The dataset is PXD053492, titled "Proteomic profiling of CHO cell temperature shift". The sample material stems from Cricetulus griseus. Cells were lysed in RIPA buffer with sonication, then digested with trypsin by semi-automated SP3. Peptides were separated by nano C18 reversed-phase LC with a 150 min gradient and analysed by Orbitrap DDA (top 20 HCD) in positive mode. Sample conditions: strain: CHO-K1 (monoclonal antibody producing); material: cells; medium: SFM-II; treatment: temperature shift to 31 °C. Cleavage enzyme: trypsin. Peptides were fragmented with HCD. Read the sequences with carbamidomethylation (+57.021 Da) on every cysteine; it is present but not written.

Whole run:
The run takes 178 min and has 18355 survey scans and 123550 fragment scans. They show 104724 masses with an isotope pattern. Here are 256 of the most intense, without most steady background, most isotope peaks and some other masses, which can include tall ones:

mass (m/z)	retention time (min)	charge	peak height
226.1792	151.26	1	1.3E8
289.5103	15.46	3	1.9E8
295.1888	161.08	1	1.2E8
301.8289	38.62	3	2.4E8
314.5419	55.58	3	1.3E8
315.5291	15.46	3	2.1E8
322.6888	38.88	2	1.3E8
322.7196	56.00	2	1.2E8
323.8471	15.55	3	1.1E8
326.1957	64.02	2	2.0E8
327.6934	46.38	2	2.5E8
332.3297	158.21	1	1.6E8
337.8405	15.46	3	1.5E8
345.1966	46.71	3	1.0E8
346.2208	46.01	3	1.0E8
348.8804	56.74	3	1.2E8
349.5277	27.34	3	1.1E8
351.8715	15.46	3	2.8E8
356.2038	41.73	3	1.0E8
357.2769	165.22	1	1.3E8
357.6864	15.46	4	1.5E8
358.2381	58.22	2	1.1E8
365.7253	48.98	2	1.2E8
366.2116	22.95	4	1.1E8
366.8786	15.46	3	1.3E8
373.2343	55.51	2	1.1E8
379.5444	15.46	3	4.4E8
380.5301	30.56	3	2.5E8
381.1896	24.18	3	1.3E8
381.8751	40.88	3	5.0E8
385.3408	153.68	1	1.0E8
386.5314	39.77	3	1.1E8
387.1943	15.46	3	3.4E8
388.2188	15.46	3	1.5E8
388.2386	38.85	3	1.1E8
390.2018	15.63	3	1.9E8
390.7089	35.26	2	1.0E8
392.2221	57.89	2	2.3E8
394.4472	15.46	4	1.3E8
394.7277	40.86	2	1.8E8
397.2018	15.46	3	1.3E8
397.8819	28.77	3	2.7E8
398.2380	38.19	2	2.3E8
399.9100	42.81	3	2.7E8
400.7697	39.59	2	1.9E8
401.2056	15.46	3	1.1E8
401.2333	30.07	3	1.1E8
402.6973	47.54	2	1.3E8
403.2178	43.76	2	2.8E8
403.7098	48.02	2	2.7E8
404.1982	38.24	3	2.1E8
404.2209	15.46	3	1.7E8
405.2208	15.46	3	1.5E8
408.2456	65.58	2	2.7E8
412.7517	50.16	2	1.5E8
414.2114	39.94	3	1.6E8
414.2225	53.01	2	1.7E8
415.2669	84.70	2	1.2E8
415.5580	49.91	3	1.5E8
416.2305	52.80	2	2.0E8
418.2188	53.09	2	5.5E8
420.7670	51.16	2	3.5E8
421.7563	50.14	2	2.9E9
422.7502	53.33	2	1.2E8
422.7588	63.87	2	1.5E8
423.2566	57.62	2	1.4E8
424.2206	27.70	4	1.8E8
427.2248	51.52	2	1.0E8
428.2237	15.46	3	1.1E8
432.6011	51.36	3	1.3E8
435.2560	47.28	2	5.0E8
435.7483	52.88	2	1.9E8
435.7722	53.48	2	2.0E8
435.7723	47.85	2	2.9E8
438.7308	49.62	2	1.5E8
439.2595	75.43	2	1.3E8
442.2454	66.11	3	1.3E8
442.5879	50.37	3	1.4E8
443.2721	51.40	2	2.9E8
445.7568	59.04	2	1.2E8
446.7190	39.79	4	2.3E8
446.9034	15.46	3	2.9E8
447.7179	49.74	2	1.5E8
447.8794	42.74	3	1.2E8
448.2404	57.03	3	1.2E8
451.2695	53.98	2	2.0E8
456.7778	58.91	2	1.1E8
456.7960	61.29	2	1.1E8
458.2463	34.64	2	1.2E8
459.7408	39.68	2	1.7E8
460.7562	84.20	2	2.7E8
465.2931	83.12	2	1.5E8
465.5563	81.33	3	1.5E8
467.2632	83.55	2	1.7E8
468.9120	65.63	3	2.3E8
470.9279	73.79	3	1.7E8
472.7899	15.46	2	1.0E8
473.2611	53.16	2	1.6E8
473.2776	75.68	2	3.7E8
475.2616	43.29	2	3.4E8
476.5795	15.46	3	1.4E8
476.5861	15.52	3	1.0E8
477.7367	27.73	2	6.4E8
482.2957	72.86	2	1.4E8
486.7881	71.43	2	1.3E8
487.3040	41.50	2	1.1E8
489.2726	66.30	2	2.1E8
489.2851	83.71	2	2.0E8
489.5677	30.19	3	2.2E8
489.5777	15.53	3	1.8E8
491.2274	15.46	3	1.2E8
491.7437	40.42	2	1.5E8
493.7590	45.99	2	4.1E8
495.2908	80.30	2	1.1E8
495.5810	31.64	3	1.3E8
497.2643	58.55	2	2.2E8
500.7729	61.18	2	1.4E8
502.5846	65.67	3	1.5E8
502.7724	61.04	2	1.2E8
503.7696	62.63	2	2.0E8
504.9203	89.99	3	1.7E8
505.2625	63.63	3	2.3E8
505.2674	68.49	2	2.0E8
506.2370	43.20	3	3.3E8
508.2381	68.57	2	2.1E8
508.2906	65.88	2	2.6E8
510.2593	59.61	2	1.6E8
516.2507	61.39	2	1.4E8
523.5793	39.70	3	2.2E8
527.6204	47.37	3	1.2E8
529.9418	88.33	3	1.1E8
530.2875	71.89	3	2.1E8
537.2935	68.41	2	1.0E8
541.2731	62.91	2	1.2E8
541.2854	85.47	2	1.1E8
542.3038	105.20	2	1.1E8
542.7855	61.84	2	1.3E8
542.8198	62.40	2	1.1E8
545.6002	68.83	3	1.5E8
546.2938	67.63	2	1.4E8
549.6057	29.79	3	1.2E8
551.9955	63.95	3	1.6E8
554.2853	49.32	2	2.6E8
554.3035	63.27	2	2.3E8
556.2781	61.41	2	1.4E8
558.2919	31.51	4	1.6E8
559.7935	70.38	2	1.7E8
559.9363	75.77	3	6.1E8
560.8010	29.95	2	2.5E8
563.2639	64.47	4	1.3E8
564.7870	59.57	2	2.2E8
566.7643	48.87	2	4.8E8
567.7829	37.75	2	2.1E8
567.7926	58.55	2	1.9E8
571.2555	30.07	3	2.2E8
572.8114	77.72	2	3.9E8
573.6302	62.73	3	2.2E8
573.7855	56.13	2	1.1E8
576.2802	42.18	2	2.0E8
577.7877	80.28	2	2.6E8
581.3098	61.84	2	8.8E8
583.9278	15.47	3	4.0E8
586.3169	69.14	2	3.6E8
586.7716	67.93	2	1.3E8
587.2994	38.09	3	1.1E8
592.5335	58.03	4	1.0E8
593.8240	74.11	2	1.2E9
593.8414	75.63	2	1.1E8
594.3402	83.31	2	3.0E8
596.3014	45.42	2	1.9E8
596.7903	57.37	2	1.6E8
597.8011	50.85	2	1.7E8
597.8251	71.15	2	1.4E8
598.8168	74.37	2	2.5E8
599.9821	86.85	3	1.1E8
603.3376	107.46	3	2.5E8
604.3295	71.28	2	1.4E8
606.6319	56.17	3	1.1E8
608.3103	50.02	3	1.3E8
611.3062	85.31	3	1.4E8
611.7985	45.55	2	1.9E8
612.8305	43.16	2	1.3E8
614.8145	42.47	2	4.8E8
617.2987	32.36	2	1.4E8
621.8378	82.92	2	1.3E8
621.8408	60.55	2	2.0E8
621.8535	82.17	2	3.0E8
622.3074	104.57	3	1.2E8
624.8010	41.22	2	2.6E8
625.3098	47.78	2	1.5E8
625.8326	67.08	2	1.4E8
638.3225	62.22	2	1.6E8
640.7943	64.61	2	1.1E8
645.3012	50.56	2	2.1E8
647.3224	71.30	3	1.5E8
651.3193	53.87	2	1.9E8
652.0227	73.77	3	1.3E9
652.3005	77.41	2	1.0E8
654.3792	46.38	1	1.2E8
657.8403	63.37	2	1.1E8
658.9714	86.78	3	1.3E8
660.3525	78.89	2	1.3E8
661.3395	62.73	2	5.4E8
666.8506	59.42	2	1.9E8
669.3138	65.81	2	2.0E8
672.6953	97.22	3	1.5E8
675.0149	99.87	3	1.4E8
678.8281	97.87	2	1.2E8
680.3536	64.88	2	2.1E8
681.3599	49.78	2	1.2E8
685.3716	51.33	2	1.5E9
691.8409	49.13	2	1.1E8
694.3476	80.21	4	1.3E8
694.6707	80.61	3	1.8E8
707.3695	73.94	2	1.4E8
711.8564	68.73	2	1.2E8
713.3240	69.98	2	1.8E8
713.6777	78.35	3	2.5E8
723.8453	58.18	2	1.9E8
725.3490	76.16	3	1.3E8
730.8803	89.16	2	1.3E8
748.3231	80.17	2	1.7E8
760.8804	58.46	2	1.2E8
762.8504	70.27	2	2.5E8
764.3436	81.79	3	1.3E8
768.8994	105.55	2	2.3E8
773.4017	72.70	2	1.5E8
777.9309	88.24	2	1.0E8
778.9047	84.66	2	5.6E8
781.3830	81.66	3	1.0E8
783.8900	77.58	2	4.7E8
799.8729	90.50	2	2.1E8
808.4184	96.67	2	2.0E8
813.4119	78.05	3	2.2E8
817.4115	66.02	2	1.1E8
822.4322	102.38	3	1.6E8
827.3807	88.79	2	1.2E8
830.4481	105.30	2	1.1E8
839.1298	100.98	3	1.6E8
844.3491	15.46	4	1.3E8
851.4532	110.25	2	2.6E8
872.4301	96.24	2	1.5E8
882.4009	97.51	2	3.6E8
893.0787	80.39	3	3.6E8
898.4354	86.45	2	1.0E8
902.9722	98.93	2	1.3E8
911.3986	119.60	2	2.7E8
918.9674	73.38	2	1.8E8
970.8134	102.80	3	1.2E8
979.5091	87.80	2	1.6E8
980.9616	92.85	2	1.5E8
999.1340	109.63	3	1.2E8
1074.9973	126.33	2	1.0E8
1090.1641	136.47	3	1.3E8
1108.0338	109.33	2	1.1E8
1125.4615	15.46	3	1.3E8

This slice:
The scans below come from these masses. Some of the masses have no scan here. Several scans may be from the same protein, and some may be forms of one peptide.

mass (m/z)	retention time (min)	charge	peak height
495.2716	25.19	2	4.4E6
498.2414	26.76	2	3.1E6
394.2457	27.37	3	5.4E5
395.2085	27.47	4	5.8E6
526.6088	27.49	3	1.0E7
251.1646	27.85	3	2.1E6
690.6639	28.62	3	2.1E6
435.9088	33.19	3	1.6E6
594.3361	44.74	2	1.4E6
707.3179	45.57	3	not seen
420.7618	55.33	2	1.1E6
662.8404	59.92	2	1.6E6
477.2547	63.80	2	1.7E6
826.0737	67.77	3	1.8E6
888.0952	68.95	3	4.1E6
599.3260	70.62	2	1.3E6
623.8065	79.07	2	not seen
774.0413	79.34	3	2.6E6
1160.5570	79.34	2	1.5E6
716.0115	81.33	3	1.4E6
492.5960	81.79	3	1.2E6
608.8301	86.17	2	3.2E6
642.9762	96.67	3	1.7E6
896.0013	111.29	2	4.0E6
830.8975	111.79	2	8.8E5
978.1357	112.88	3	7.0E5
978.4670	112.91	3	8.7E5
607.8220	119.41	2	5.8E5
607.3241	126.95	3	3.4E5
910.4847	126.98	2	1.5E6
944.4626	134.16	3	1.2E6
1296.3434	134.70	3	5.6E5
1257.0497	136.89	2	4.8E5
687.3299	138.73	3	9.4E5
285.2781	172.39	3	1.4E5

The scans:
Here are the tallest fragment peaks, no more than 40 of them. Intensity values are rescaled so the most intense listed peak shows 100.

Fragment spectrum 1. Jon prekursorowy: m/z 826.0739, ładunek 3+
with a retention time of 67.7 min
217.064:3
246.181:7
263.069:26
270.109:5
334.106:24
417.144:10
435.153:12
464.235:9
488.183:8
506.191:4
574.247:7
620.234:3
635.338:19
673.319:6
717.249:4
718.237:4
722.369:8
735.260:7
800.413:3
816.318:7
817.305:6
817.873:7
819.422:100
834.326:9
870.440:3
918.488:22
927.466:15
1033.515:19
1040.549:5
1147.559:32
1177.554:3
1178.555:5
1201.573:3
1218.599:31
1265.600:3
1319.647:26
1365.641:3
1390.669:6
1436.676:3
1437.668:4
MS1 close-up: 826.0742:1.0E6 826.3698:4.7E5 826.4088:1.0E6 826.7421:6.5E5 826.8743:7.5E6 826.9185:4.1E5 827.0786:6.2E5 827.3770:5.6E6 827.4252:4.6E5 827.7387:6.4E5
Sequence: RAAAASAAEAGIATSGTEDTDDALLK
P(correct): 60%
Alternatives: none of these 40%
From: a variant or close relative of 26S proteasome non-ATPase regulatory subunit 4 (H671_1g1430, A0A2Z6LPQ5), if the peptide is right
Ion assignments: 927.466 b11, 464.235 b11^2, 1040.549 b12, 1437.668 y14 13C, 1365.641 y13, 870.440 b10, 1436.676 y14, 1177.554 y11
Looks chimeric with: M(+15.99)DATANDVPSPYEVK (2+), giving 246.181 y2, 263.069 b2, 334.106 b3, 435.153 b4, 506.191 b5, 620.234 b6, 635.338 y5, 722.369 y6, 735.260 b7, 819.422 y7, 834.326 b8, 918.488 y8, 1033.515 y9, 1147.559 y10, 1218.599 y11, 1319.647 y12

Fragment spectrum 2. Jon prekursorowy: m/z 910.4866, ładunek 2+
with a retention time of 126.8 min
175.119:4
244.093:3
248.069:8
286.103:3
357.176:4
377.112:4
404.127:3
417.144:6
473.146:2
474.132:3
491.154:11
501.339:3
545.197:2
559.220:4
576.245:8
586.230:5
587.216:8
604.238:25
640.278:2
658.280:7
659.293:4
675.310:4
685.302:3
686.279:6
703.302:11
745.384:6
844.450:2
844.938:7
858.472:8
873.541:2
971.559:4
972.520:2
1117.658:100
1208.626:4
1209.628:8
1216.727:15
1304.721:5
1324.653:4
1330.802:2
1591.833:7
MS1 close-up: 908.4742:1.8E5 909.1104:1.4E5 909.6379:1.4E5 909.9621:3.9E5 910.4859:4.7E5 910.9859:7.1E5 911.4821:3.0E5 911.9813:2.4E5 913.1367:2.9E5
Sequence: SCENLVPFSTALQLLK
P(correct): 90%
From: Aminoacyl tRNA synthase complex-interacting multifunctional protein 2 (AIMP2, Q9WVM7)
Ion assignments: 1117.658 y10, 604.238 b5, 1216.727 y11, 703.302 b6, 491.154 b4, 576.245 a5, 248.069 b2, 587.216 b5-NH3, 686.279 b6-NH3, 586.230 b5-H2O, 357.176 internal ENL, 377.112 b3, 675.310 a6, 244.093 internal EN, 474.132 b4-NH3, 501.339 y4, 685.302 b6-H2O, 873.541 y8, 473.146 b4-H2O

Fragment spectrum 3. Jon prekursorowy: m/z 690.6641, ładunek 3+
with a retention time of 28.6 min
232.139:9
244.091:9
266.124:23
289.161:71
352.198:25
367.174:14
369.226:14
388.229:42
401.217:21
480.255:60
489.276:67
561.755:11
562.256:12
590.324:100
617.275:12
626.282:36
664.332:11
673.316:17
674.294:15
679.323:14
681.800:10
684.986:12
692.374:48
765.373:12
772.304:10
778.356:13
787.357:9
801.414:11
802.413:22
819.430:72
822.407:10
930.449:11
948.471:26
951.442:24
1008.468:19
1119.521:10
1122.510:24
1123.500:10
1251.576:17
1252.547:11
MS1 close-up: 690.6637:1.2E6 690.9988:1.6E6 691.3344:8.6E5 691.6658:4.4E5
Sequence: ITHQPSTGEGNEQTTTVGGR
P(correct): 99%
From: Collagen alpha-1(XII) chain (H671_4g11986, A0A061I412)
Ion assignments: 590.324 y6, 819.430 y8, 289.161 y3, 489.276 y5, 480.255 b4, 388.229 y4, 626.282 b12^2, 948.471 y9, 352.198 b3, 1122.510 b11, 951.442 b9, 266.124 internal HQ, 401.217 y8-H2O^2, 1008.468 b10, 367.174 internal THQ, 562.256 b11^2 13C, 684.986 precursor-NH3^3, 617.275 b12-H2O^2, 801.414 y8-H2O, 561.755 b11^2, 664.332 b6, 822.407 b8, 681.800 b13-NH3^2, 787.357 y16-NH3^2, 244.091 internal NE, 232.139 y2

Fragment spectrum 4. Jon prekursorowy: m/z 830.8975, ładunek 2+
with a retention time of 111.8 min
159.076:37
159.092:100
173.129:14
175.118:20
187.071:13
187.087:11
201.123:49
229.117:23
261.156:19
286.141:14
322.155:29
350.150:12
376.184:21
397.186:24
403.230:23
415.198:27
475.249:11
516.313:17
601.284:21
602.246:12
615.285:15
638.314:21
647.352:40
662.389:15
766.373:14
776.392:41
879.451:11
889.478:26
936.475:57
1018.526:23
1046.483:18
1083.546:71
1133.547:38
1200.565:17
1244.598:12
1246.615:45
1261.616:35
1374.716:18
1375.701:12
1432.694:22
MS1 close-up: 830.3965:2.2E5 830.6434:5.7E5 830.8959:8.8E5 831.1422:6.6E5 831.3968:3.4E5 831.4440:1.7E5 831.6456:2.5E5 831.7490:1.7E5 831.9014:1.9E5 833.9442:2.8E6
Sequence: EVWYFGLQYVDNK
P(correct): 99%
From: Ezrin (A0A8C2MVS7)
Ion assignments: 159.092 Imm-W, 1083.546 y9, 936.475 y8, 201.123 a2, 1246.615 y10, 322.155 internal WY-CO, 415.198 b3, 397.186 b3-H2O, 229.117 b2, 1432.694 y11, 638.314 y5, 376.184 y3, 261.156 y2, 615.285 y10-NH3^2, 766.373 y6, 350.150 internal WY, 475.249 y4, 879.451 y7

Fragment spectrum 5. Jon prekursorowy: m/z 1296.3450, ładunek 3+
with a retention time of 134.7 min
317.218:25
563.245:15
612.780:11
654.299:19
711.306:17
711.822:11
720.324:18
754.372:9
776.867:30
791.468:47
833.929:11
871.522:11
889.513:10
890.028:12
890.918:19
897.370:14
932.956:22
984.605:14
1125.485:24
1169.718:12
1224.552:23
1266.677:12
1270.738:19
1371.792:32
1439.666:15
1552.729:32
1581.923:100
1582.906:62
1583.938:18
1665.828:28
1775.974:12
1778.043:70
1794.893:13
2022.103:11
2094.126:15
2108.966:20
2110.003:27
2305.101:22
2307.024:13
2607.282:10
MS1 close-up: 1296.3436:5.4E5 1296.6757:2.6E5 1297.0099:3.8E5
Sequence: M(+15.99)IHTPDADLDVTNILQADEPVPLTTNALDLNLVLGK picked at isotope +1
P(correct): 85%
Alternatives: none of these 15%
From: Aminoacyl tRNA synthase complex-interacting multifunctional protein 2 (AIMP2, Q9WVM7)
Ion assignments: 1581.923 y15, 1778.043 y17, 791.468 y15^2, 1371.792 y13, 1552.729 b14, 776.867 b14^2, 1665.828 b15, 317.218 y3, 1125.485 b10, 1224.552 b11, 932.956 b17^2, 2305.101 b21, 2108.966 b19, 654.299 b12-H2O^2, 1270.738 y12, 720.324 b13^2, 711.306 b6, 563.245 b10^2, 1439.666 b13, 984.605 y9, 897.370 b8, 2022.103 y19, 871.522 y8, 612.780 b11^2, 711.822 b13-NH3^2, 889.513 y17^2

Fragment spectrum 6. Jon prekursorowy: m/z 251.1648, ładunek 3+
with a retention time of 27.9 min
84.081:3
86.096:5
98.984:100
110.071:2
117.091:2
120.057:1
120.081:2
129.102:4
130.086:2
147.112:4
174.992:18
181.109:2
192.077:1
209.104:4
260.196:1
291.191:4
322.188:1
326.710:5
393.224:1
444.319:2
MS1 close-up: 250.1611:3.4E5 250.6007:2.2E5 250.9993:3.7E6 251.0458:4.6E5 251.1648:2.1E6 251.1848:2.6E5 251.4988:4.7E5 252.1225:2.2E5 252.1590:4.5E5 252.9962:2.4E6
Sequence: VAHLALK
P(correct): 99%
From: 26S proteasome non-ATPase regulatory subunit 4 (H671_1g1430, A0A2Z6LPQ5)
Ion assignments: 326.710 y6^2, 86.096 Imm-L/I, 291.191 y5^2, 129.102 y1-H2O, 147.112 y1, 84.081 Imm-K-NH3, 130.086 y1-NH3, 444.319 y4, 110.071 Imm-H, 260.196 y2

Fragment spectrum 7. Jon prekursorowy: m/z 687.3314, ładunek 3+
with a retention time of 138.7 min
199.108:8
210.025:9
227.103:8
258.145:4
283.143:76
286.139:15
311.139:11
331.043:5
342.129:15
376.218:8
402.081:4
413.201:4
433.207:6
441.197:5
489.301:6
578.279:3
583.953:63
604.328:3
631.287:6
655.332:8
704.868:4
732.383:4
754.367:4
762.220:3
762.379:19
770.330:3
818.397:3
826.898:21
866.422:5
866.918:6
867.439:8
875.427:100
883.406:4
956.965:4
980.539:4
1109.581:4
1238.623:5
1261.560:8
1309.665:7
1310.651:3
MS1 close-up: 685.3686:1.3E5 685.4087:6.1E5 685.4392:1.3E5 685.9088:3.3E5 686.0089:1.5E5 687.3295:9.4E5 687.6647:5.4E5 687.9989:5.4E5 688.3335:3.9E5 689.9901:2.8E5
Sequence: FYPEDVAEELIQDITQK with a sodium ion in place of a proton (+21.982 Da); the site is not settled
P(correct): 90%
From: Ezrin (A0A8C2MVS7)
Ion assignments: 875.427 y15^2, 283.143 a2, 583.953 y15^3, 826.898 y14^2, 762.379 y13^2, 286.139 internal DVA, 342.129 internal PED, 311.139 b2, 227.103 internal PE, 655.332 y11^2, 376.218 y3, 199.108 internal PE-CO, 1309.665 y11, 866.918 y15-NH3^2, 489.301 y4, 441.197 internal PEDV, 1238.623 y10, 866.422 y15-H2O^2, 1109.581 y9, 704.868 y12^2, 980.539 y8, 754.367 y6, 956.965 y16^2, 258.145 y2-NH3, 818.397 y14-NH3^2

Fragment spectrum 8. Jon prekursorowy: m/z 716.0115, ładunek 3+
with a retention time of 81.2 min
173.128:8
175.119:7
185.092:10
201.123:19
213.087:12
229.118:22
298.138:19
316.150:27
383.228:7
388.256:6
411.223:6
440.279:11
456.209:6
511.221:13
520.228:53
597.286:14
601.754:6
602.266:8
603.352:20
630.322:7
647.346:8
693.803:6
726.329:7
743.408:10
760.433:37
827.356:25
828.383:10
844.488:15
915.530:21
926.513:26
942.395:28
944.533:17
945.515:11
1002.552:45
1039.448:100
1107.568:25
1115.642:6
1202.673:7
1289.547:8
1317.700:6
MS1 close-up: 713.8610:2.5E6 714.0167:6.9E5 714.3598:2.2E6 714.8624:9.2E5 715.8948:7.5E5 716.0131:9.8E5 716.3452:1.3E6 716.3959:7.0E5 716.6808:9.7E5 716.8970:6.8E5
Sequence: KYQLNLPSYPDTECVYR
P(correct): 99%
From: NAD(P)H-hydrate epimerase (Naxe, A0A8C2MZF4)
Ion assignments: 1039.448 y8, 520.228 y8^2, 760.433 b6, 942.395 y7, 926.513 b8-H2O, 1107.568 b9, 827.356 y6, 944.533 b8, 597.286 y4, 511.221 y8-H2O^2, 213.087 internal PD, 185.092 internal PS, 743.408 b6-NH3, 647.346 b5, 1289.547 y10, 630.322 b5-NH3, 726.329 y5, 175.119 y1, 601.754 y9^2, 693.803 y11^2
Looks chimeric with: IDSLSAQLSQLQK (2+), giving 229.118 b2, 316.150 b3, 388.256 y3, 844.488 y7, 915.530 y8, 1002.552 y9, 1115.642 y10, 1202.673 y11, 1317.700 y12

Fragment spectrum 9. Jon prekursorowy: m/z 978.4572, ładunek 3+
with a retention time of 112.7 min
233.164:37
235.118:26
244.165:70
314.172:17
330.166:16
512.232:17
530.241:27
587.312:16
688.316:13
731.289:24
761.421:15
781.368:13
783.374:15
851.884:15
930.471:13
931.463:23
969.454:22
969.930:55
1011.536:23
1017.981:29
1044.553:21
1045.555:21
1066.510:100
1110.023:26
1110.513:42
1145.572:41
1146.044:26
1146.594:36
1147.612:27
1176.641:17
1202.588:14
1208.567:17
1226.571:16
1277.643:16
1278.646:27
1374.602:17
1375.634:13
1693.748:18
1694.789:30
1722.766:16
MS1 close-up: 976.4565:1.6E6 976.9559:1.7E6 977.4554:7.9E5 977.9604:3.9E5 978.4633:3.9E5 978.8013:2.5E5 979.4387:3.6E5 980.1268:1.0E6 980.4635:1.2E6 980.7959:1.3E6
Sequence: no peptide assigned

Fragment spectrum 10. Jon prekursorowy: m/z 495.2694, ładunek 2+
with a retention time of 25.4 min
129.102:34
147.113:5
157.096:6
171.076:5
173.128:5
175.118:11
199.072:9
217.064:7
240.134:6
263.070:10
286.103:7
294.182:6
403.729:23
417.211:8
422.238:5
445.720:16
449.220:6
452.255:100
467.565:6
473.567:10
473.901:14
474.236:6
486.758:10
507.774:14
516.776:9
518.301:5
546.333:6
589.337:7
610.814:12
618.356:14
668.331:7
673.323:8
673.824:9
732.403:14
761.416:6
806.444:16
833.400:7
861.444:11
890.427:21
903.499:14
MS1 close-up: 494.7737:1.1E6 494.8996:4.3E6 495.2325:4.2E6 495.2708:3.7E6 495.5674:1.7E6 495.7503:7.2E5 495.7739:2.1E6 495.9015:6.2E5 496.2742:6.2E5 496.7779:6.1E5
Sequence: KENPVQFK
P(correct): 90%
From: Ezrin (A0A8C2MVS7)
Ion assignments: 129.102 y1-H2O, 732.403 y6, 618.356 y5, 861.444 y7, 486.758 precursor-NH3^2, 240.134 b2-H2O, 294.182 y2, 147.113 y1, 422.238 y3

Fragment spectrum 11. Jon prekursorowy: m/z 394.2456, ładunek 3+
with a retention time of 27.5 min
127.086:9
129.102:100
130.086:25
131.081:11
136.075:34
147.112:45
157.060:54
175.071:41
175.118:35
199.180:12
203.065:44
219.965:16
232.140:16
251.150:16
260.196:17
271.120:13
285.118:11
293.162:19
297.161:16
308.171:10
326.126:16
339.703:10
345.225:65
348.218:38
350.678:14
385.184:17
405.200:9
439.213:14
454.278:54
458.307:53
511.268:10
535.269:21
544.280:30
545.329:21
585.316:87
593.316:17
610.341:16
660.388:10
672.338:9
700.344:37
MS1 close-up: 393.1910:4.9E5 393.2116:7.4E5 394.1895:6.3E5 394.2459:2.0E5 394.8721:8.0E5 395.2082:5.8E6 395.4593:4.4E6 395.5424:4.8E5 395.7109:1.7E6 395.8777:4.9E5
Sequence: KRPNNLIIGR
P(correct): 99%
From: Ribosome production factor 2 homolog (Rpf2, A0A8C2LMJ4)
Ion assignments: 345.225 y3, 458.307 y4, 175.118 y1, 593.316 b5-NH3, 232.140 y2, 297.161 b5-NH3^2, 610.341 b5

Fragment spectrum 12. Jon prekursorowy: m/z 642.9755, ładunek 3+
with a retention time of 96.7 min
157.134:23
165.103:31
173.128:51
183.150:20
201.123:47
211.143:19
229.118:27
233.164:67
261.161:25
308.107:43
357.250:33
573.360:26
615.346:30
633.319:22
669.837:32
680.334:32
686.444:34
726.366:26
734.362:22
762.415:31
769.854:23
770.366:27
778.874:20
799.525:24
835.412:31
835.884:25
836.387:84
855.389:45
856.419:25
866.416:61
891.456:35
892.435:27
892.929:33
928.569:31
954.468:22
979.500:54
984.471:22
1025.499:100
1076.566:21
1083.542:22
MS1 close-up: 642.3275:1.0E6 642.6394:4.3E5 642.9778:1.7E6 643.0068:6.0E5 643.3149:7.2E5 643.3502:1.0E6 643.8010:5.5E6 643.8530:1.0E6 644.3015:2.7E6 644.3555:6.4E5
Sequence: no peptide assigned

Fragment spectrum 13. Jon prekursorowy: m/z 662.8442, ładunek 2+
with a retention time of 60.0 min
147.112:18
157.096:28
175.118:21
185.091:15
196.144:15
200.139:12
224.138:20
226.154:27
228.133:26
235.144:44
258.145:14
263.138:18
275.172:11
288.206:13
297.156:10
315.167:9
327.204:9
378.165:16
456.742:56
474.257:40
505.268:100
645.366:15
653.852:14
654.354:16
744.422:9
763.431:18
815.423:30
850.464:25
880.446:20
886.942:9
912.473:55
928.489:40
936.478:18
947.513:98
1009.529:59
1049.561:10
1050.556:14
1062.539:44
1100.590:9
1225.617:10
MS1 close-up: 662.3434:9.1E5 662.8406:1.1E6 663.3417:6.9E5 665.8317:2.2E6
Sequence: VYDPSTSTLSVR
P(correct): 90%
From: Collagen alpha-1(XII) chain (H671_4g11986, A0A061I412)
Ion assignments: 947.513 y9, 1062.539 y10, 235.144 a2, 474.257 y9^2, 850.464 y8, 175.118 y1, 763.431 y7, 263.138 b2, 378.165 b3
Looks chimeric with: VGASPPPVSELDR (2+), giving 157.096 b2, 228.133 b3, 315.167 b4, 815.423 y7, 912.473 y8, 1009.529 y9

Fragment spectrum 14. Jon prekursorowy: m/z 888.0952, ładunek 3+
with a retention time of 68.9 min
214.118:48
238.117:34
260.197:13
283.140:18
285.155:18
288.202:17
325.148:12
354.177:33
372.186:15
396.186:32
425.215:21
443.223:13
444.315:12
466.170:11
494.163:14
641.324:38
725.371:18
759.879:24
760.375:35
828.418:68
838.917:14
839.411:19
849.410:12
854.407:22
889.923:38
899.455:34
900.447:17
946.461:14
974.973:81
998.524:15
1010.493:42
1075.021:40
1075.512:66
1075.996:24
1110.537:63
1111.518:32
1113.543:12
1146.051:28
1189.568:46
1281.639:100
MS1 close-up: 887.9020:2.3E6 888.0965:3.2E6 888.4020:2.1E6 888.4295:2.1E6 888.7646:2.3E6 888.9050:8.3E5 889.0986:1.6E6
Sequence: AAAASAAEAGIATSGTEGERDTDDALLK
P(correct): 90%
From: 26S proteasome non-ATPase regulatory subunit 4 (H671_1g1430, A0A2Z6LPQ5)
Ion assignments: 974.973 y19^2, 1110.537 y22^2, 214.118 b3, 1189.568 y24^2, 1010.493 y20^2, 1075.021 y21^2, 889.923 y17^2, 354.177 b5-H2O, 1146.051 y23^2, 854.407 y16^2, 425.215 b6-H2O, 285.155 b4, 372.186 b5, 946.461 y18^2, 260.197 y2, 443.223 b6, 444.315 y4

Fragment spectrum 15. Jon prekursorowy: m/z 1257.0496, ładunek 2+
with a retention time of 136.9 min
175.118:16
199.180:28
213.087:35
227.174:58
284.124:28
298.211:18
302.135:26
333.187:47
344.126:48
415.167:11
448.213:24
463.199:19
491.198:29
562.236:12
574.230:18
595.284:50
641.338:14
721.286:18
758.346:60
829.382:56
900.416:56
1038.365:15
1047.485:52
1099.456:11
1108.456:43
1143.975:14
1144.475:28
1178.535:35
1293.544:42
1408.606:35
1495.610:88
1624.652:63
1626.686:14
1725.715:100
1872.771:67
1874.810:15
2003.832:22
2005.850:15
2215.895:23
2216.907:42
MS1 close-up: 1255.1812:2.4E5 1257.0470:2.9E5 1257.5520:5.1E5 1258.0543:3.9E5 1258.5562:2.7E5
Sequence: LLAPDMFTESDDMFAAYFDSAR
P(correct): 99%
From: Serine/threonine-protein kinase PRP4 homolog (Prp4k, A0A3L7HV37)
Ion assignments: 1725.715 y15, 1495.610 y13, 1872.771 y16, 1624.652 y14, 758.346 y6, 227.174 b2, 900.416 y8, 829.382 y7, 1047.485 y9, 595.284 y5, 344.126 internal PDM, 333.187 y3, 1108.456 y19^2, 1293.544 y11, 2216.907 y19 13C, 213.087 internal PD, 1178.535 y10, 1408.606 y12, 491.198 internal PDMF, 199.180 a2, 284.124 internal APD, 1144.475 y20^2 13C, 448.213 y4, 2215.895 y19, 2003.832 y17, 721.286 internal PDMFTE, 298.211 b3, 175.118 y1, 641.338 b6, 1143.975 y20^2, 1099.456 y19-H2O^2, 415.167 internal APDM

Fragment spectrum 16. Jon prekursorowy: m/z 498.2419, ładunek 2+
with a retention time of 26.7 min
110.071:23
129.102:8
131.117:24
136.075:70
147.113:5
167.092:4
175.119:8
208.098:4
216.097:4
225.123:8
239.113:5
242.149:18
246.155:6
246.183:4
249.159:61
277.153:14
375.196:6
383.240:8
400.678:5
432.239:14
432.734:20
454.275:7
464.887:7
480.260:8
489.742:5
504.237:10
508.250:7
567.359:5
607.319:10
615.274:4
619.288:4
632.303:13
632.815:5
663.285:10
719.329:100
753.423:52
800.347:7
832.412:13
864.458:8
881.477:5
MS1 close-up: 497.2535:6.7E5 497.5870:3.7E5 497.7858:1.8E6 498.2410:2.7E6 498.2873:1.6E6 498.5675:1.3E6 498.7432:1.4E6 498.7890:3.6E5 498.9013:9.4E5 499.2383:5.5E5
Sequence: YLSQEEAR
P(correct): 99%
From: NAD(P)H-hydrate epimerase (Naxe, A0A8C2MZF4)
Ion assignments: 719.329 y6, 136.075 Imm-Y, 249.159 a2, 277.153 b2, 832.412 y7, 632.303 y5, 504.237 y4, 175.119 y1, 246.155 y2, 375.196 y3, 216.097 internal SQ, 615.274 y5-NH3

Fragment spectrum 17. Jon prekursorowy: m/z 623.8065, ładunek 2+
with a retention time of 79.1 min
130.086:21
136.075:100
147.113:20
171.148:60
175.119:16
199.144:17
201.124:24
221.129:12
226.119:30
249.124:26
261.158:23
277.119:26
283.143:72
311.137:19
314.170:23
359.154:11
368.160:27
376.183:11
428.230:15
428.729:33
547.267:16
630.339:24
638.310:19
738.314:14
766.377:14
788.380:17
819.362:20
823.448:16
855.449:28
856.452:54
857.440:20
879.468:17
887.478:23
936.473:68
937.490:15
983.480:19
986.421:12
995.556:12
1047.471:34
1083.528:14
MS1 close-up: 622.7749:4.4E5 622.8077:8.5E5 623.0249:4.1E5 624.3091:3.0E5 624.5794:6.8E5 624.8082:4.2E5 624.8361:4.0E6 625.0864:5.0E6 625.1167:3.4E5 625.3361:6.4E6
Relative to scan 4, this peptide measures about 414.18 Da lighter. The peaks in common include that scan's y2, y3, y5, y6, y7, y8 and y9.
Sequence: YFGLQYVDNK
P(correct): 99%
From: Ezrin (A0A8C2MVS7)
Ion assignments: 136.075 Imm-Y, 283.143 a2, 936.473 y8, 368.160 b3, 261.158 y2, 130.086 y1-NH3, 147.113 y1, 638.310 y5, 311.137 b2, 879.468 y7, 766.377 y6, 1083.528 y9, 359.154 y3-NH3, 376.183 y3

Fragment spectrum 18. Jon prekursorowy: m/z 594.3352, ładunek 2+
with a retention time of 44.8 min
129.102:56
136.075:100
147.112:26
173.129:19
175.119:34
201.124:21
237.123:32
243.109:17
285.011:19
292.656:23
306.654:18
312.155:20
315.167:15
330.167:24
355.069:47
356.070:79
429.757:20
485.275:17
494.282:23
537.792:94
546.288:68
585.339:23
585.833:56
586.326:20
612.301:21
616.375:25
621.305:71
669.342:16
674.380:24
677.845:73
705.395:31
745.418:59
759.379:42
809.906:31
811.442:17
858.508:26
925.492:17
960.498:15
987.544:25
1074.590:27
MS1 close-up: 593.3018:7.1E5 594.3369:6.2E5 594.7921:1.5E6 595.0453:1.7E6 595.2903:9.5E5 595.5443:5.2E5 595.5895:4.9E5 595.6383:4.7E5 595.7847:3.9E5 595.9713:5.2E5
Sequence: ISEIEKEIAR
P(correct): 99%
From: Developmentally-regulated GTP-binding protein 2 (Drg2, G3GVH4)
Ion assignments: 537.792 y9^2, 745.418 y6, 585.833 precursor-NH3^2, 175.119 y1, 1074.590 y9, 858.508 y7, 987.544 y8, 616.375 y5, 330.167 b3, 494.282 y8^2, 585.339 precursor-H2O^2, 201.124 b2, 312.155 b3-H2O, 429.757 y7^2, 173.129 a2, 485.275 y8-H2O^2, 925.492 b8-NH3

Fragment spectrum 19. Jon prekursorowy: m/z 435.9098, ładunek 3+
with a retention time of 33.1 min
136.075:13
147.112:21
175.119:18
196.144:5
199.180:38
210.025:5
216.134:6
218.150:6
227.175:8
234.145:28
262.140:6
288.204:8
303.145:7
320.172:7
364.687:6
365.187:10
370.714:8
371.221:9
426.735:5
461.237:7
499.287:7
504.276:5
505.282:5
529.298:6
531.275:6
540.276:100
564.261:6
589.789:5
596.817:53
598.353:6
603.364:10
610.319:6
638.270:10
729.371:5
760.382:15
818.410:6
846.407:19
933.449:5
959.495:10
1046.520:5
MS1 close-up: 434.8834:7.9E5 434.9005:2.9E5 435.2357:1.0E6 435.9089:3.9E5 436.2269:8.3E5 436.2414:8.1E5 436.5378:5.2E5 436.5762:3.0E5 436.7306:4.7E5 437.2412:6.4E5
Sequence: IIYRPVSGGESK
P(correct): 99%
From: Collagen alpha-1(XII) chain (H671_4g11986, A0A061I412)
Ion assignments: 540.276 y10^2, 596.817 y11^2, 199.180 a2, 234.145 y2, 147.112 y1, 760.382 y8, 136.075 Imm-Y, 227.175 b2, 320.172 internal YR, 531.275 y10-H2O^2, 564.261 y6, 216.134 y2-H2O

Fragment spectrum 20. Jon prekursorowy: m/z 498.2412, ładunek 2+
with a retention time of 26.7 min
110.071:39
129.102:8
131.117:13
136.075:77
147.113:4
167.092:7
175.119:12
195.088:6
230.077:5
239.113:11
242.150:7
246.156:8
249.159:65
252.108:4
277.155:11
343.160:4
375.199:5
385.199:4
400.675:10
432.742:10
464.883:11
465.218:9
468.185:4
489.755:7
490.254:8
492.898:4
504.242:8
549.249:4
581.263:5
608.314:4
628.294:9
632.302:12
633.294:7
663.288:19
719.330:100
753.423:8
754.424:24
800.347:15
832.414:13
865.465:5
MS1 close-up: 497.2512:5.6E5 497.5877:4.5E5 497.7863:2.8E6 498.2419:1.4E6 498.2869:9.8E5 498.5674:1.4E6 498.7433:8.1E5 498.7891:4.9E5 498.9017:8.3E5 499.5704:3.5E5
The same precursor as scan 16 and at about the same time. The peaks in common include scan 16's b2, y1, y2, y3, y4, y5, y6 and y7.
Sequence: YLSQEEAR
P(correct): 99%
From: NAD(P)H-hydrate epimerase (Naxe, A0A8C2MZF4)
Ion assignments: 719.330 y6, 136.075 Imm-Y, 249.159 a2, 832.414 y7, 632.302 y5, 175.119 y1, 277.155 b2, 504.242 y4, 246.156 y2, 375.199 y3

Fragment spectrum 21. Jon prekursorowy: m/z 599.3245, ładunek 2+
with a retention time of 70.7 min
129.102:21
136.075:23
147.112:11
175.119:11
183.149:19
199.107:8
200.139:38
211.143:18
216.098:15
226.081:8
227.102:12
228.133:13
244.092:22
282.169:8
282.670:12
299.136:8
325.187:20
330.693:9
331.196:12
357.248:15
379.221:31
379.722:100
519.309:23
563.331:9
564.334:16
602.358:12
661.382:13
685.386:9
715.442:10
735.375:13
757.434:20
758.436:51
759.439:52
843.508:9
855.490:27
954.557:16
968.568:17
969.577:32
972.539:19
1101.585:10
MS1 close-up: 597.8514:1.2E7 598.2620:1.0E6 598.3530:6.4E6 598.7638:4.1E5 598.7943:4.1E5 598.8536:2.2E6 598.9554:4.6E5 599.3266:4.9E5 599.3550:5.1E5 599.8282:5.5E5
Sequence: NEVGLVDNPLK
P(correct): 99%
From: DnaJ homolog subfamily C member 17 (Dnajc17, G3HYR8)
Ion assignments: 855.490 y8, 244.092 b2, 129.102 y1-H2O, 954.557 y9, 357.248 y3, 216.098 a2, 147.112 y1, 685.386 y6, 226.081 b2-H2O

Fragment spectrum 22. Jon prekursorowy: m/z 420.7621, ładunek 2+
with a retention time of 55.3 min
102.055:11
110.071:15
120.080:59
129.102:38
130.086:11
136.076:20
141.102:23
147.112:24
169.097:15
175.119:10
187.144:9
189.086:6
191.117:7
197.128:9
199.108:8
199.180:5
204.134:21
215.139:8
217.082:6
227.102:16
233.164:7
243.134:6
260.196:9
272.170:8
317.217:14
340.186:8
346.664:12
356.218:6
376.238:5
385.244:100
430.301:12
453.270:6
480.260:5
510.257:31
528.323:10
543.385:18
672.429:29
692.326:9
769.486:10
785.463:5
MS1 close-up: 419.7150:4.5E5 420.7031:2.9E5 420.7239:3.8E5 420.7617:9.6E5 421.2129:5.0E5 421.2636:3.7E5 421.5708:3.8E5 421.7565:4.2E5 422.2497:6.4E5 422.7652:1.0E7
Sequence: APEIIIGK
P(correct): 99%
From: Serine/threonine-protein kinase PRP4 homolog (Prp4k, A0A3L7HV37)
Ion assignments: 385.244 y7^2, 129.102 y1-H2O, 672.429 y6, 147.112 y1, 141.102 a2, 204.134 y2, 543.385 y5, 227.102 internal PE, 169.097 b2, 317.217 y3, 430.301 y4, 130.086 y1-NH3, 102.055 Imm-E, 769.486 y7, 340.186 internal PEI, 199.108 internal PE-CO, 215.139 internal EI-CO, 356.218 internal EII, 453.270 internal PEII, 243.134 internal EI, 376.238 y7-H2O^2

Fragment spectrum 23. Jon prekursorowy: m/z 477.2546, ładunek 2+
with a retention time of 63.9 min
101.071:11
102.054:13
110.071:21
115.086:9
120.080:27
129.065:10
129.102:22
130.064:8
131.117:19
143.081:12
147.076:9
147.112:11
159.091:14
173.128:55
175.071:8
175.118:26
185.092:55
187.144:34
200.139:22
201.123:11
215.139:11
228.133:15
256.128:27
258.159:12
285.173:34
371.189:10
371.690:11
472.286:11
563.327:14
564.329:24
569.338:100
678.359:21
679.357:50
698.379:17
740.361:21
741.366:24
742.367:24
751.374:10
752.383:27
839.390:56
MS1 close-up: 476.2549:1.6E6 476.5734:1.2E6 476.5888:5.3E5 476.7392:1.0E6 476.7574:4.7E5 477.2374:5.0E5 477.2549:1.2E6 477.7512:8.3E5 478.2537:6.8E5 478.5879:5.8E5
Sequence: (+42.01)-AAAEPPSLR
P(correct): 99%
From: Serine/threonine-protein kinase PRP4 homolog (Prp4k, A0A3L7HV37)
Ion assignments: 569.338 y5, 185.092 b2, 285.173 y5^2, 256.128 b3, 175.118 y1, 698.379 y6, 228.133 a3, 102.054 Imm-E, 472.286 y4

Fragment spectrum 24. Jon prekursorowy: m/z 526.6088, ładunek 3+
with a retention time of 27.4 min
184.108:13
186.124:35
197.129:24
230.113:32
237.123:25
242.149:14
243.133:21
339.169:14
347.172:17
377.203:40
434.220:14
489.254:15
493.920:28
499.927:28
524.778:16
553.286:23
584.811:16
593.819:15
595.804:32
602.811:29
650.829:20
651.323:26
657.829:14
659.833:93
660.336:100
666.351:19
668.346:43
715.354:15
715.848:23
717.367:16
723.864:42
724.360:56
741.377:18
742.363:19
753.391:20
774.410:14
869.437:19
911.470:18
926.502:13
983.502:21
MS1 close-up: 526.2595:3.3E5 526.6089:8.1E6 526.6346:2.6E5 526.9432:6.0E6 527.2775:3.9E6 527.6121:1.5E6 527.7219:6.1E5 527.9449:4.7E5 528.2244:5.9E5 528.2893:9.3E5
Sequence: GATYGKPVHHGVNQL
P(correct): 99%
From: Ribosomal protein L15 (Rpl15, G3H1F4)
Ion assignments: 660.336 b13^2 13C, 659.833 b13^2, 724.360 b14^2 13C, 723.864 b14^2, 230.113 b3, 602.811 b12^2, 651.323 b13-NH3^2, 553.286 b11^2, 983.502 y9-NH3, 243.133 y2-NH3, 650.829 b13-H2O^2, 666.351 y12-NH3^2, 911.470 b9, 584.811 y11-NH3^2, 715.354 b14-NH3^2, 242.149 y2-H2O, 774.410 b8

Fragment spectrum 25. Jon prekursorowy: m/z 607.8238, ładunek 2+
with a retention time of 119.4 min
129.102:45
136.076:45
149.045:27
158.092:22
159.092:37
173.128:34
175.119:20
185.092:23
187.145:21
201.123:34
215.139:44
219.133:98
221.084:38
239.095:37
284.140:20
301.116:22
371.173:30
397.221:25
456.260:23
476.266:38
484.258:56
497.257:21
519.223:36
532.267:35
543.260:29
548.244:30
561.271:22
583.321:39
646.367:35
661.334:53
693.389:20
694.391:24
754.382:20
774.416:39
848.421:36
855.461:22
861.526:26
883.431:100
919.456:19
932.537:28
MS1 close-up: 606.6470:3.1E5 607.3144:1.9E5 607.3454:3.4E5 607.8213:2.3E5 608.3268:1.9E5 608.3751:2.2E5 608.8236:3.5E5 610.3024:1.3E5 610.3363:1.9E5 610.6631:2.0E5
Sequence: SPWLVGNELTV
P(correct): 99%
From: Aminoacyl tRNA synthase complex-interacting multifunctional protein 2 (AIMP2, Q9WVM7)
Ion assignments: 883.431 b8, 219.133 y2, 484.258 b4, 583.321 b5, 159.092 Imm-W, 201.123 y2-H2O, 371.173 b3, 397.221 internal PWL, 185.092 b2, 456.260 a4, 301.116 internal GNE, 754.382 b7

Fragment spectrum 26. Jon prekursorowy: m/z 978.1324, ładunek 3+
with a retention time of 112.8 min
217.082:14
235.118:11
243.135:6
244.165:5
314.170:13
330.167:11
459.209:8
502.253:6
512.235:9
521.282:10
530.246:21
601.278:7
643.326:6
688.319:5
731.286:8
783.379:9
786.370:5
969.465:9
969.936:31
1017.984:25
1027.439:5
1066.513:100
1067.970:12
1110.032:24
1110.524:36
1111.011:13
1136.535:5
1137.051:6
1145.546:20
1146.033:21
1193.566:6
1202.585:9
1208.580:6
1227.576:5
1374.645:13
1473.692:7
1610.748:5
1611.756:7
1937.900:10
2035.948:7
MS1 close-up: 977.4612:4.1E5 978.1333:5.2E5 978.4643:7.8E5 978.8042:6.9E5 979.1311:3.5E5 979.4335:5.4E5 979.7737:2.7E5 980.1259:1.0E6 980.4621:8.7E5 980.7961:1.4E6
Sequence: SELEAIASPPPETHVFTVEDFDAFQR
P(correct): 99%
From: Collagen alpha-1(XII) chain (H671_4g11986, A0A061I412)
Ion assignments: 1066.513 y18^2, 1017.984 y17^2, 1110.032 y19^2, 530.246 b5, 1145.546 y20^2, 217.082 b2, 314.170 internal LEA, 1374.645 y11, 330.167 b3, 1937.900 y16, 521.282 y4, 783.379 y6, 969.465 y16^2, 512.235 b5-H2O, 459.209 b4, 1611.756 y13 13C, 1473.692 y12, 1137.051 y20-NH3^2, 243.135 internal EL, 502.253 a5, 643.326 b6, 1193.566 y21-NH3^2, 1136.535 y20-H2O^2, 1227.576 y10, 1610.748 y13, 1027.439 y8

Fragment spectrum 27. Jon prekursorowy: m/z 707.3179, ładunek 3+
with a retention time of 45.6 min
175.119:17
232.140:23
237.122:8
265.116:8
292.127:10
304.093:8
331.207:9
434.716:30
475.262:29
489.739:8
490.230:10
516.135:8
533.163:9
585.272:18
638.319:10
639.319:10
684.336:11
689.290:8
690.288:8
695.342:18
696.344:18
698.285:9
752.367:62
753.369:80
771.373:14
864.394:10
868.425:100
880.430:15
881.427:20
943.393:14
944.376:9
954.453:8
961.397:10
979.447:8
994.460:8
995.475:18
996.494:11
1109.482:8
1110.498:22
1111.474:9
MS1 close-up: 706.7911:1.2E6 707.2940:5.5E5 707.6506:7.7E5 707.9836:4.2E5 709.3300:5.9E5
Sequence: SGPSGNSCITYQPSVSGEHR
P(correct): 90%
From: 26S proteasome non-ATPase regulatory subunit 4 (H671_1g1430, A0A2Z6LPQ5)
Ion assignments: 868.425 y8, 753.369 y7-H2O, 434.716 y8^2, 585.272 y5, 175.119 y1, 771.373 y7, 943.393 b10-H2O, 684.336 y6, 961.397 b10, 292.127 internal YQ, 490.230 y9-NH3^2, 944.376 b10-NH3, 265.116 internal TY, 237.122 internal TY-CO, 489.739 y9-H2O^2
Looks chimeric with: DGMDNQGGYGSVGR (2+), giving 232.140 y2, 304.093 b3, 331.207 y3, 475.262 y5, 533.163 b5, 638.319 y6, 695.342 y7, 752.367 y8, 880.430 y9, 994.460 y10

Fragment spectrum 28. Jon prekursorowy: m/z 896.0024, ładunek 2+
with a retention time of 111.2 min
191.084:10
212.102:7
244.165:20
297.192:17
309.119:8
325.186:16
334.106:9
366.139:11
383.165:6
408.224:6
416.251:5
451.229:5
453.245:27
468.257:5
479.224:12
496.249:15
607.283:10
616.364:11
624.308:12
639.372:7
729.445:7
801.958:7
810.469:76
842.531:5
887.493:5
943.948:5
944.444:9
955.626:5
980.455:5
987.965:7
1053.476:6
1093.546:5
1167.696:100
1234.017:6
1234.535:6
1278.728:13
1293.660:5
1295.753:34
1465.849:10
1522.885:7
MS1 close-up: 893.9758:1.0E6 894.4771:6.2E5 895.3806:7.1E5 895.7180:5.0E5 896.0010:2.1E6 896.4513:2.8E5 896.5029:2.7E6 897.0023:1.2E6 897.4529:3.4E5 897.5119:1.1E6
Sequence: GNPGGIQPDLLISLTAPK
P(correct): 99%
From: NAD(P)H-hydrate epimerase (Naxe, A0A8C2MZF4)
Ion assignments: 1167.696 y11, 810.469 y16^2, 1295.753 y12, 453.245 internal PGGIQ, 244.165 y2, 297.192 y3-H2O, 325.186 internal PGGI, 496.249 b6, 1278.728 y12-NH3, 479.224 b6-NH3, 624.308 b7, 616.364 y6, 366.139 b5-NH3, 607.283 b7-NH3, 1465.849 y14, 309.119 b4-NH3, 801.958 y16-NH3^2, 212.102 internal NP, 639.372 y12-H2O^2, 1522.885 y15, 729.445 y7, 383.165 b5, 955.626 y9, 842.531 y8, 416.251 y4, 468.257 a6, 887.493 precursor-NH3^2

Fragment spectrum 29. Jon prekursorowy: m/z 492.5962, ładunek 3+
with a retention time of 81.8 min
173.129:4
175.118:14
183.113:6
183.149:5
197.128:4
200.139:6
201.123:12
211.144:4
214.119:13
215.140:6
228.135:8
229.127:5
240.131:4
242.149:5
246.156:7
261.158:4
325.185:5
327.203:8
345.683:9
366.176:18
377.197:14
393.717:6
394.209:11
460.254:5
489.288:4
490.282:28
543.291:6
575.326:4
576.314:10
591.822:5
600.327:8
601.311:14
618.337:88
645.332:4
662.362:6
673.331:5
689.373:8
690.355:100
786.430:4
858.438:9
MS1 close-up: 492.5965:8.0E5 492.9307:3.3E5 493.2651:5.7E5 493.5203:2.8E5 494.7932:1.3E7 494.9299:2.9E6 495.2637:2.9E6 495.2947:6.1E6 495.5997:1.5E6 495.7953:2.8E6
Sequence: DIHPINPAQLMAR
P(correct): 99%
From: Putative MLN64 domain like protein (H671_3g8581, A0A061IG51)
Ion assignments: 690.355 b6, 618.337 y5, 490.282 y4, 366.176 b3, 377.197 y3, 601.311 y5-NH3, 175.118 y1, 201.123 a2, 394.209 b7^2, 576.314 b5, 345.683 b6^2, 858.438 b8, 689.373 y6, 228.135 internal IN, 246.156 y2, 200.139 internal IN-CO, 662.362 a6, 393.717 y7^2, 183.149 internal PI-CO, 229.127 y2-NH3, 673.331 b6-NH3, 242.149 internal QL, 325.185 internal PIN, 786.430 y7, 211.144 internal PI

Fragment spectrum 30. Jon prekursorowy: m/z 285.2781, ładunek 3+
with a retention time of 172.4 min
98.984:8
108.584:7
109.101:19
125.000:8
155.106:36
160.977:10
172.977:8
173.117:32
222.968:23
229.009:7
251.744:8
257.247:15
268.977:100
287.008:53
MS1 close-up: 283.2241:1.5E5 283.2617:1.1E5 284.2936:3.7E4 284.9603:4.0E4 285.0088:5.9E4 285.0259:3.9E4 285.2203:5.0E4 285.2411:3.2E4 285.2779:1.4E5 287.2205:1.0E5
Sequence: no peptide assigned

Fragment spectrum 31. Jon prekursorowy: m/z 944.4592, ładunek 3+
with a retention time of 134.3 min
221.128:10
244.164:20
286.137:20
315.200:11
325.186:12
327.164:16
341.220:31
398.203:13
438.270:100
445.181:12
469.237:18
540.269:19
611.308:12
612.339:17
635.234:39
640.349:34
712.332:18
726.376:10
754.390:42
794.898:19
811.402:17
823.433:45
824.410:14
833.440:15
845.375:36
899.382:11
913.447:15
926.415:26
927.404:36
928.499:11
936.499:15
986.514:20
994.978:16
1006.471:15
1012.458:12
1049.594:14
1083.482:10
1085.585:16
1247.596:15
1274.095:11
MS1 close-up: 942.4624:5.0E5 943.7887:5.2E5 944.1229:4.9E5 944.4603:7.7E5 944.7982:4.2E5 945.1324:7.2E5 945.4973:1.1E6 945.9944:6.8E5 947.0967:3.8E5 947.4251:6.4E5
Sequence: DGILSDEIYCPPETAVLLGSYAVQAK with a sodium ion in place of a proton (+21.982 Da); the site is not settled
P(correct): 40%
Alternatives: none of these 60%
From: Ezrin (A0A8C2MVS7), if the peptide is right
Ion assignments: 823.433 y8, 286.137 b3, 994.978 y18^2, 1006.471 b9, 833.440 y16^2, 913.447 y17^2, 936.499 y9, 1049.594 y10

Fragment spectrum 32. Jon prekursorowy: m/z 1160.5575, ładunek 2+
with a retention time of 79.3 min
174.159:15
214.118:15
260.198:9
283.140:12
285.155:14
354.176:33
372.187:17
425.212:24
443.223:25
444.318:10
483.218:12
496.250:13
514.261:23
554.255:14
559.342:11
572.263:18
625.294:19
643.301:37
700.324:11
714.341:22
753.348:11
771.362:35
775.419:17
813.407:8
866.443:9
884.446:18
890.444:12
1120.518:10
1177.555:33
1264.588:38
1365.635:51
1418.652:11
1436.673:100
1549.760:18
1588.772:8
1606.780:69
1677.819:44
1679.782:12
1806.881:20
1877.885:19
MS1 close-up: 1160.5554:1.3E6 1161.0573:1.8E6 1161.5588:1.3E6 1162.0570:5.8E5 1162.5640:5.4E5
Sequence: AAAASAAEAGIATSGTEDTDDALLK
P(correct): 99%
From: a variant or close relative of 26S proteasome non-ATPase regulatory subunit 4 (H671_1g1430, A0A2Z6LPQ5)
Ion assignments: 1436.673 y14, 1606.780 y16, 1365.635 y13, 1677.819 y17, 1264.588 y12, 643.301 b8, 771.362 b10, 354.176 b5-H2O, 1177.555 y11, 443.223 b6, 425.212 b6-H2O, 514.261 b7, 714.341 b9, 625.294 b8-H2O, 1877.885 y19, 884.446 b11, 1549.760 y15, 372.187 b5, 775.419 y7, 214.118 b3, 285.155 b4, 496.250 b7-H2O, 890.444 y8, 753.348 b10-H2O, 1418.652 y14-H2O, 559.342 y5, 444.318 y4, 260.198 y2, 866.443 b11-H2O, 1588.772 y16-H2O

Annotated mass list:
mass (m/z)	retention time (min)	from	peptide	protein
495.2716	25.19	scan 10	KENPVQFK	Ezrin (A0A8C2MVS7)
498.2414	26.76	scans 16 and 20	YLSQEEAR	Naxe
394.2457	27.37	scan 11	KRPNNLIIGR	Rpf2
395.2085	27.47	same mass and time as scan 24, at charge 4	GATYGKPVHHGVNQL	Rpl15
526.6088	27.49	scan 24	GATYGKPVHHGVNQL	Rpl15
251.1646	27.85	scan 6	VAHLALK	26S proteasome non-ATPase regulatory subunit 4 (A0A2Z6LPQ5)
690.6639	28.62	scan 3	ITHQPSTGEGNEQTTTVGGR	Collagen alpha-1(XII) chain (A0A061I412)
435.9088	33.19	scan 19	IIYRPVSGGESK	Collagen alpha-1(XII) chain (A0A061I412)
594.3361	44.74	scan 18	ISEIEKEIAR	Drg2
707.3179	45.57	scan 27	SGPSGNSCITYQPSVSGEHR	26S proteasome non-ATPase regulatory subunit 4 (A0A2Z6LPQ5)
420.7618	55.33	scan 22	APEIIIGK	Prp4k
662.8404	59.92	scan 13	VYDPSTSTLSVR	Collagen alpha-1(XII) chain (A0A061I412)
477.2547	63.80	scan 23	(+42.01)-AAAEPPSLR	Prp4k
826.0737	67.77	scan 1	RAAAASAAEAGIATSGTEDTDDALLK (uncertain)	a variant or close relative of 26S proteasome non-ATPase regulatory subunit 4 (A0A2Z6LPQ5), if the peptide is right
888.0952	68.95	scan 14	AAAASAAEAGIATSGTEGERDTDDALLK	26S proteasome non-ATPase regulatory subunit 4 (A0A2Z6LPQ5)
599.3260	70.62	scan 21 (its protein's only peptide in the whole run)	NEVGLVDNPLK	Dnajc17 (rests on one peptide)
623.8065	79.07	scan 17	YFGLQYVDNK	Ezrin (A0A8C2MVS7)
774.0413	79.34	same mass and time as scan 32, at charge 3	AAAASAAEAGIATSGTEDTDDALLK	a variant or close relative of 26S proteasome non-ATPase regulatory subunit 4 (A0A2Z6LPQ5)
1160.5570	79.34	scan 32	AAAASAAEAGIATSGTEDTDDALLK	a variant or close relative of 26S proteasome non-ATPase regulatory subunit 4 (A0A2Z6LPQ5)
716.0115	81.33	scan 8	KYQLNLPSYPDTECVYR	Naxe
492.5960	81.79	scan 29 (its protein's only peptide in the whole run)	DIHPINPAQLMAR	Putative MLN64 domain like protein (A0A061IG51) (rests on one peptide)
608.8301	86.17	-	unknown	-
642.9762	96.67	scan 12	unknown	-
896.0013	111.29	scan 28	GNPGGIQPDLLISLTAPK	Naxe
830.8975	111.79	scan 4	EVWYFGLQYVDNK	Ezrin (A0A8C2MVS7)
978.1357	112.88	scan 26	SELEAIASPPPETHVFTVEDFDAFQR	Collagen alpha-1(XII) chain (A0A061I412)
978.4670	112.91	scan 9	unknown	-
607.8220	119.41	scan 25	SPWLVGNELTV	AIMP2
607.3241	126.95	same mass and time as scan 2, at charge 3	SCENLVPFSTALQLLK	AIMP2
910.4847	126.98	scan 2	SCENLVPFSTALQLLK	AIMP2
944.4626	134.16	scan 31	DGILSDEIYCPPETAVLLGSYAVQAK with a sodium ion in place of a proton (+21.982 Da) (unlocalised) (only a guess)	Ezrin (A0A8C2MVS7), if the peptide is right
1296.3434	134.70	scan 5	M(+15.99)IHTPDADLDVTNILQADEPVPLTTNALDLNLVLGK picked at isotope +1	AIMP2
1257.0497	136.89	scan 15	LLAPDMFTESDDMFAAYFDSAR	Prp4k
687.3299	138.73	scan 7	FYPEDVAEELIQDITQK with a sodium ion in place of a proton (+21.982 Da) (unlocalised)	Ezrin (A0A8C2MVS7)
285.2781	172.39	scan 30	unknown	-

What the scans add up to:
- Scans 2, 5 and 25: 3 peptides of Aminoacyl tRNA synthase complex-interacting multifunctional protein 2 (AIMP2, Q9WVM7). These scans cover residues 79-114, 266-276 and 305-320 of its 320 residues.
- Scans 3, 13, 19 and 26: 4 peptides of Collagen alpha-1(XII) chain (H671_4g11986, A0A061I412). These scans cover residues 582-607, 755-766, 1868-1887 and 1935-1946 of its 3201 residues.
- Scans 4, 7, 10 and 17: 4 peptides of Ezrin (A0A8C2MVS7). These scans cover residues 46-58, 77-84 and 89-105 of its 591 residues. Scan 31 may belong here too.
- Scans 6, 14, 27 and 32: 4 peptides of 26S proteasome non-ATPase regulatory subunit 4 (H671_1g1430, A0A2Z6LPQ5) or of its close relatives. Scan 1 may belong here too.
- Scans 8, 16, 20 and 28: 3 peptides of NAD(P)H-hydrate epimerase (Naxe, A0A8C2MZF4). These scans cover residues 53-60, 222-239 and 264-280 of its 282 residues.
- Scans 15, 22 and 23: 3 peptides of Serine/threonine-protein kinase PRP4 homolog (Prp4k, A0A3L7HV37). These scans cover residues 2-10, 627-648 and 857-864 of its 1007 residues.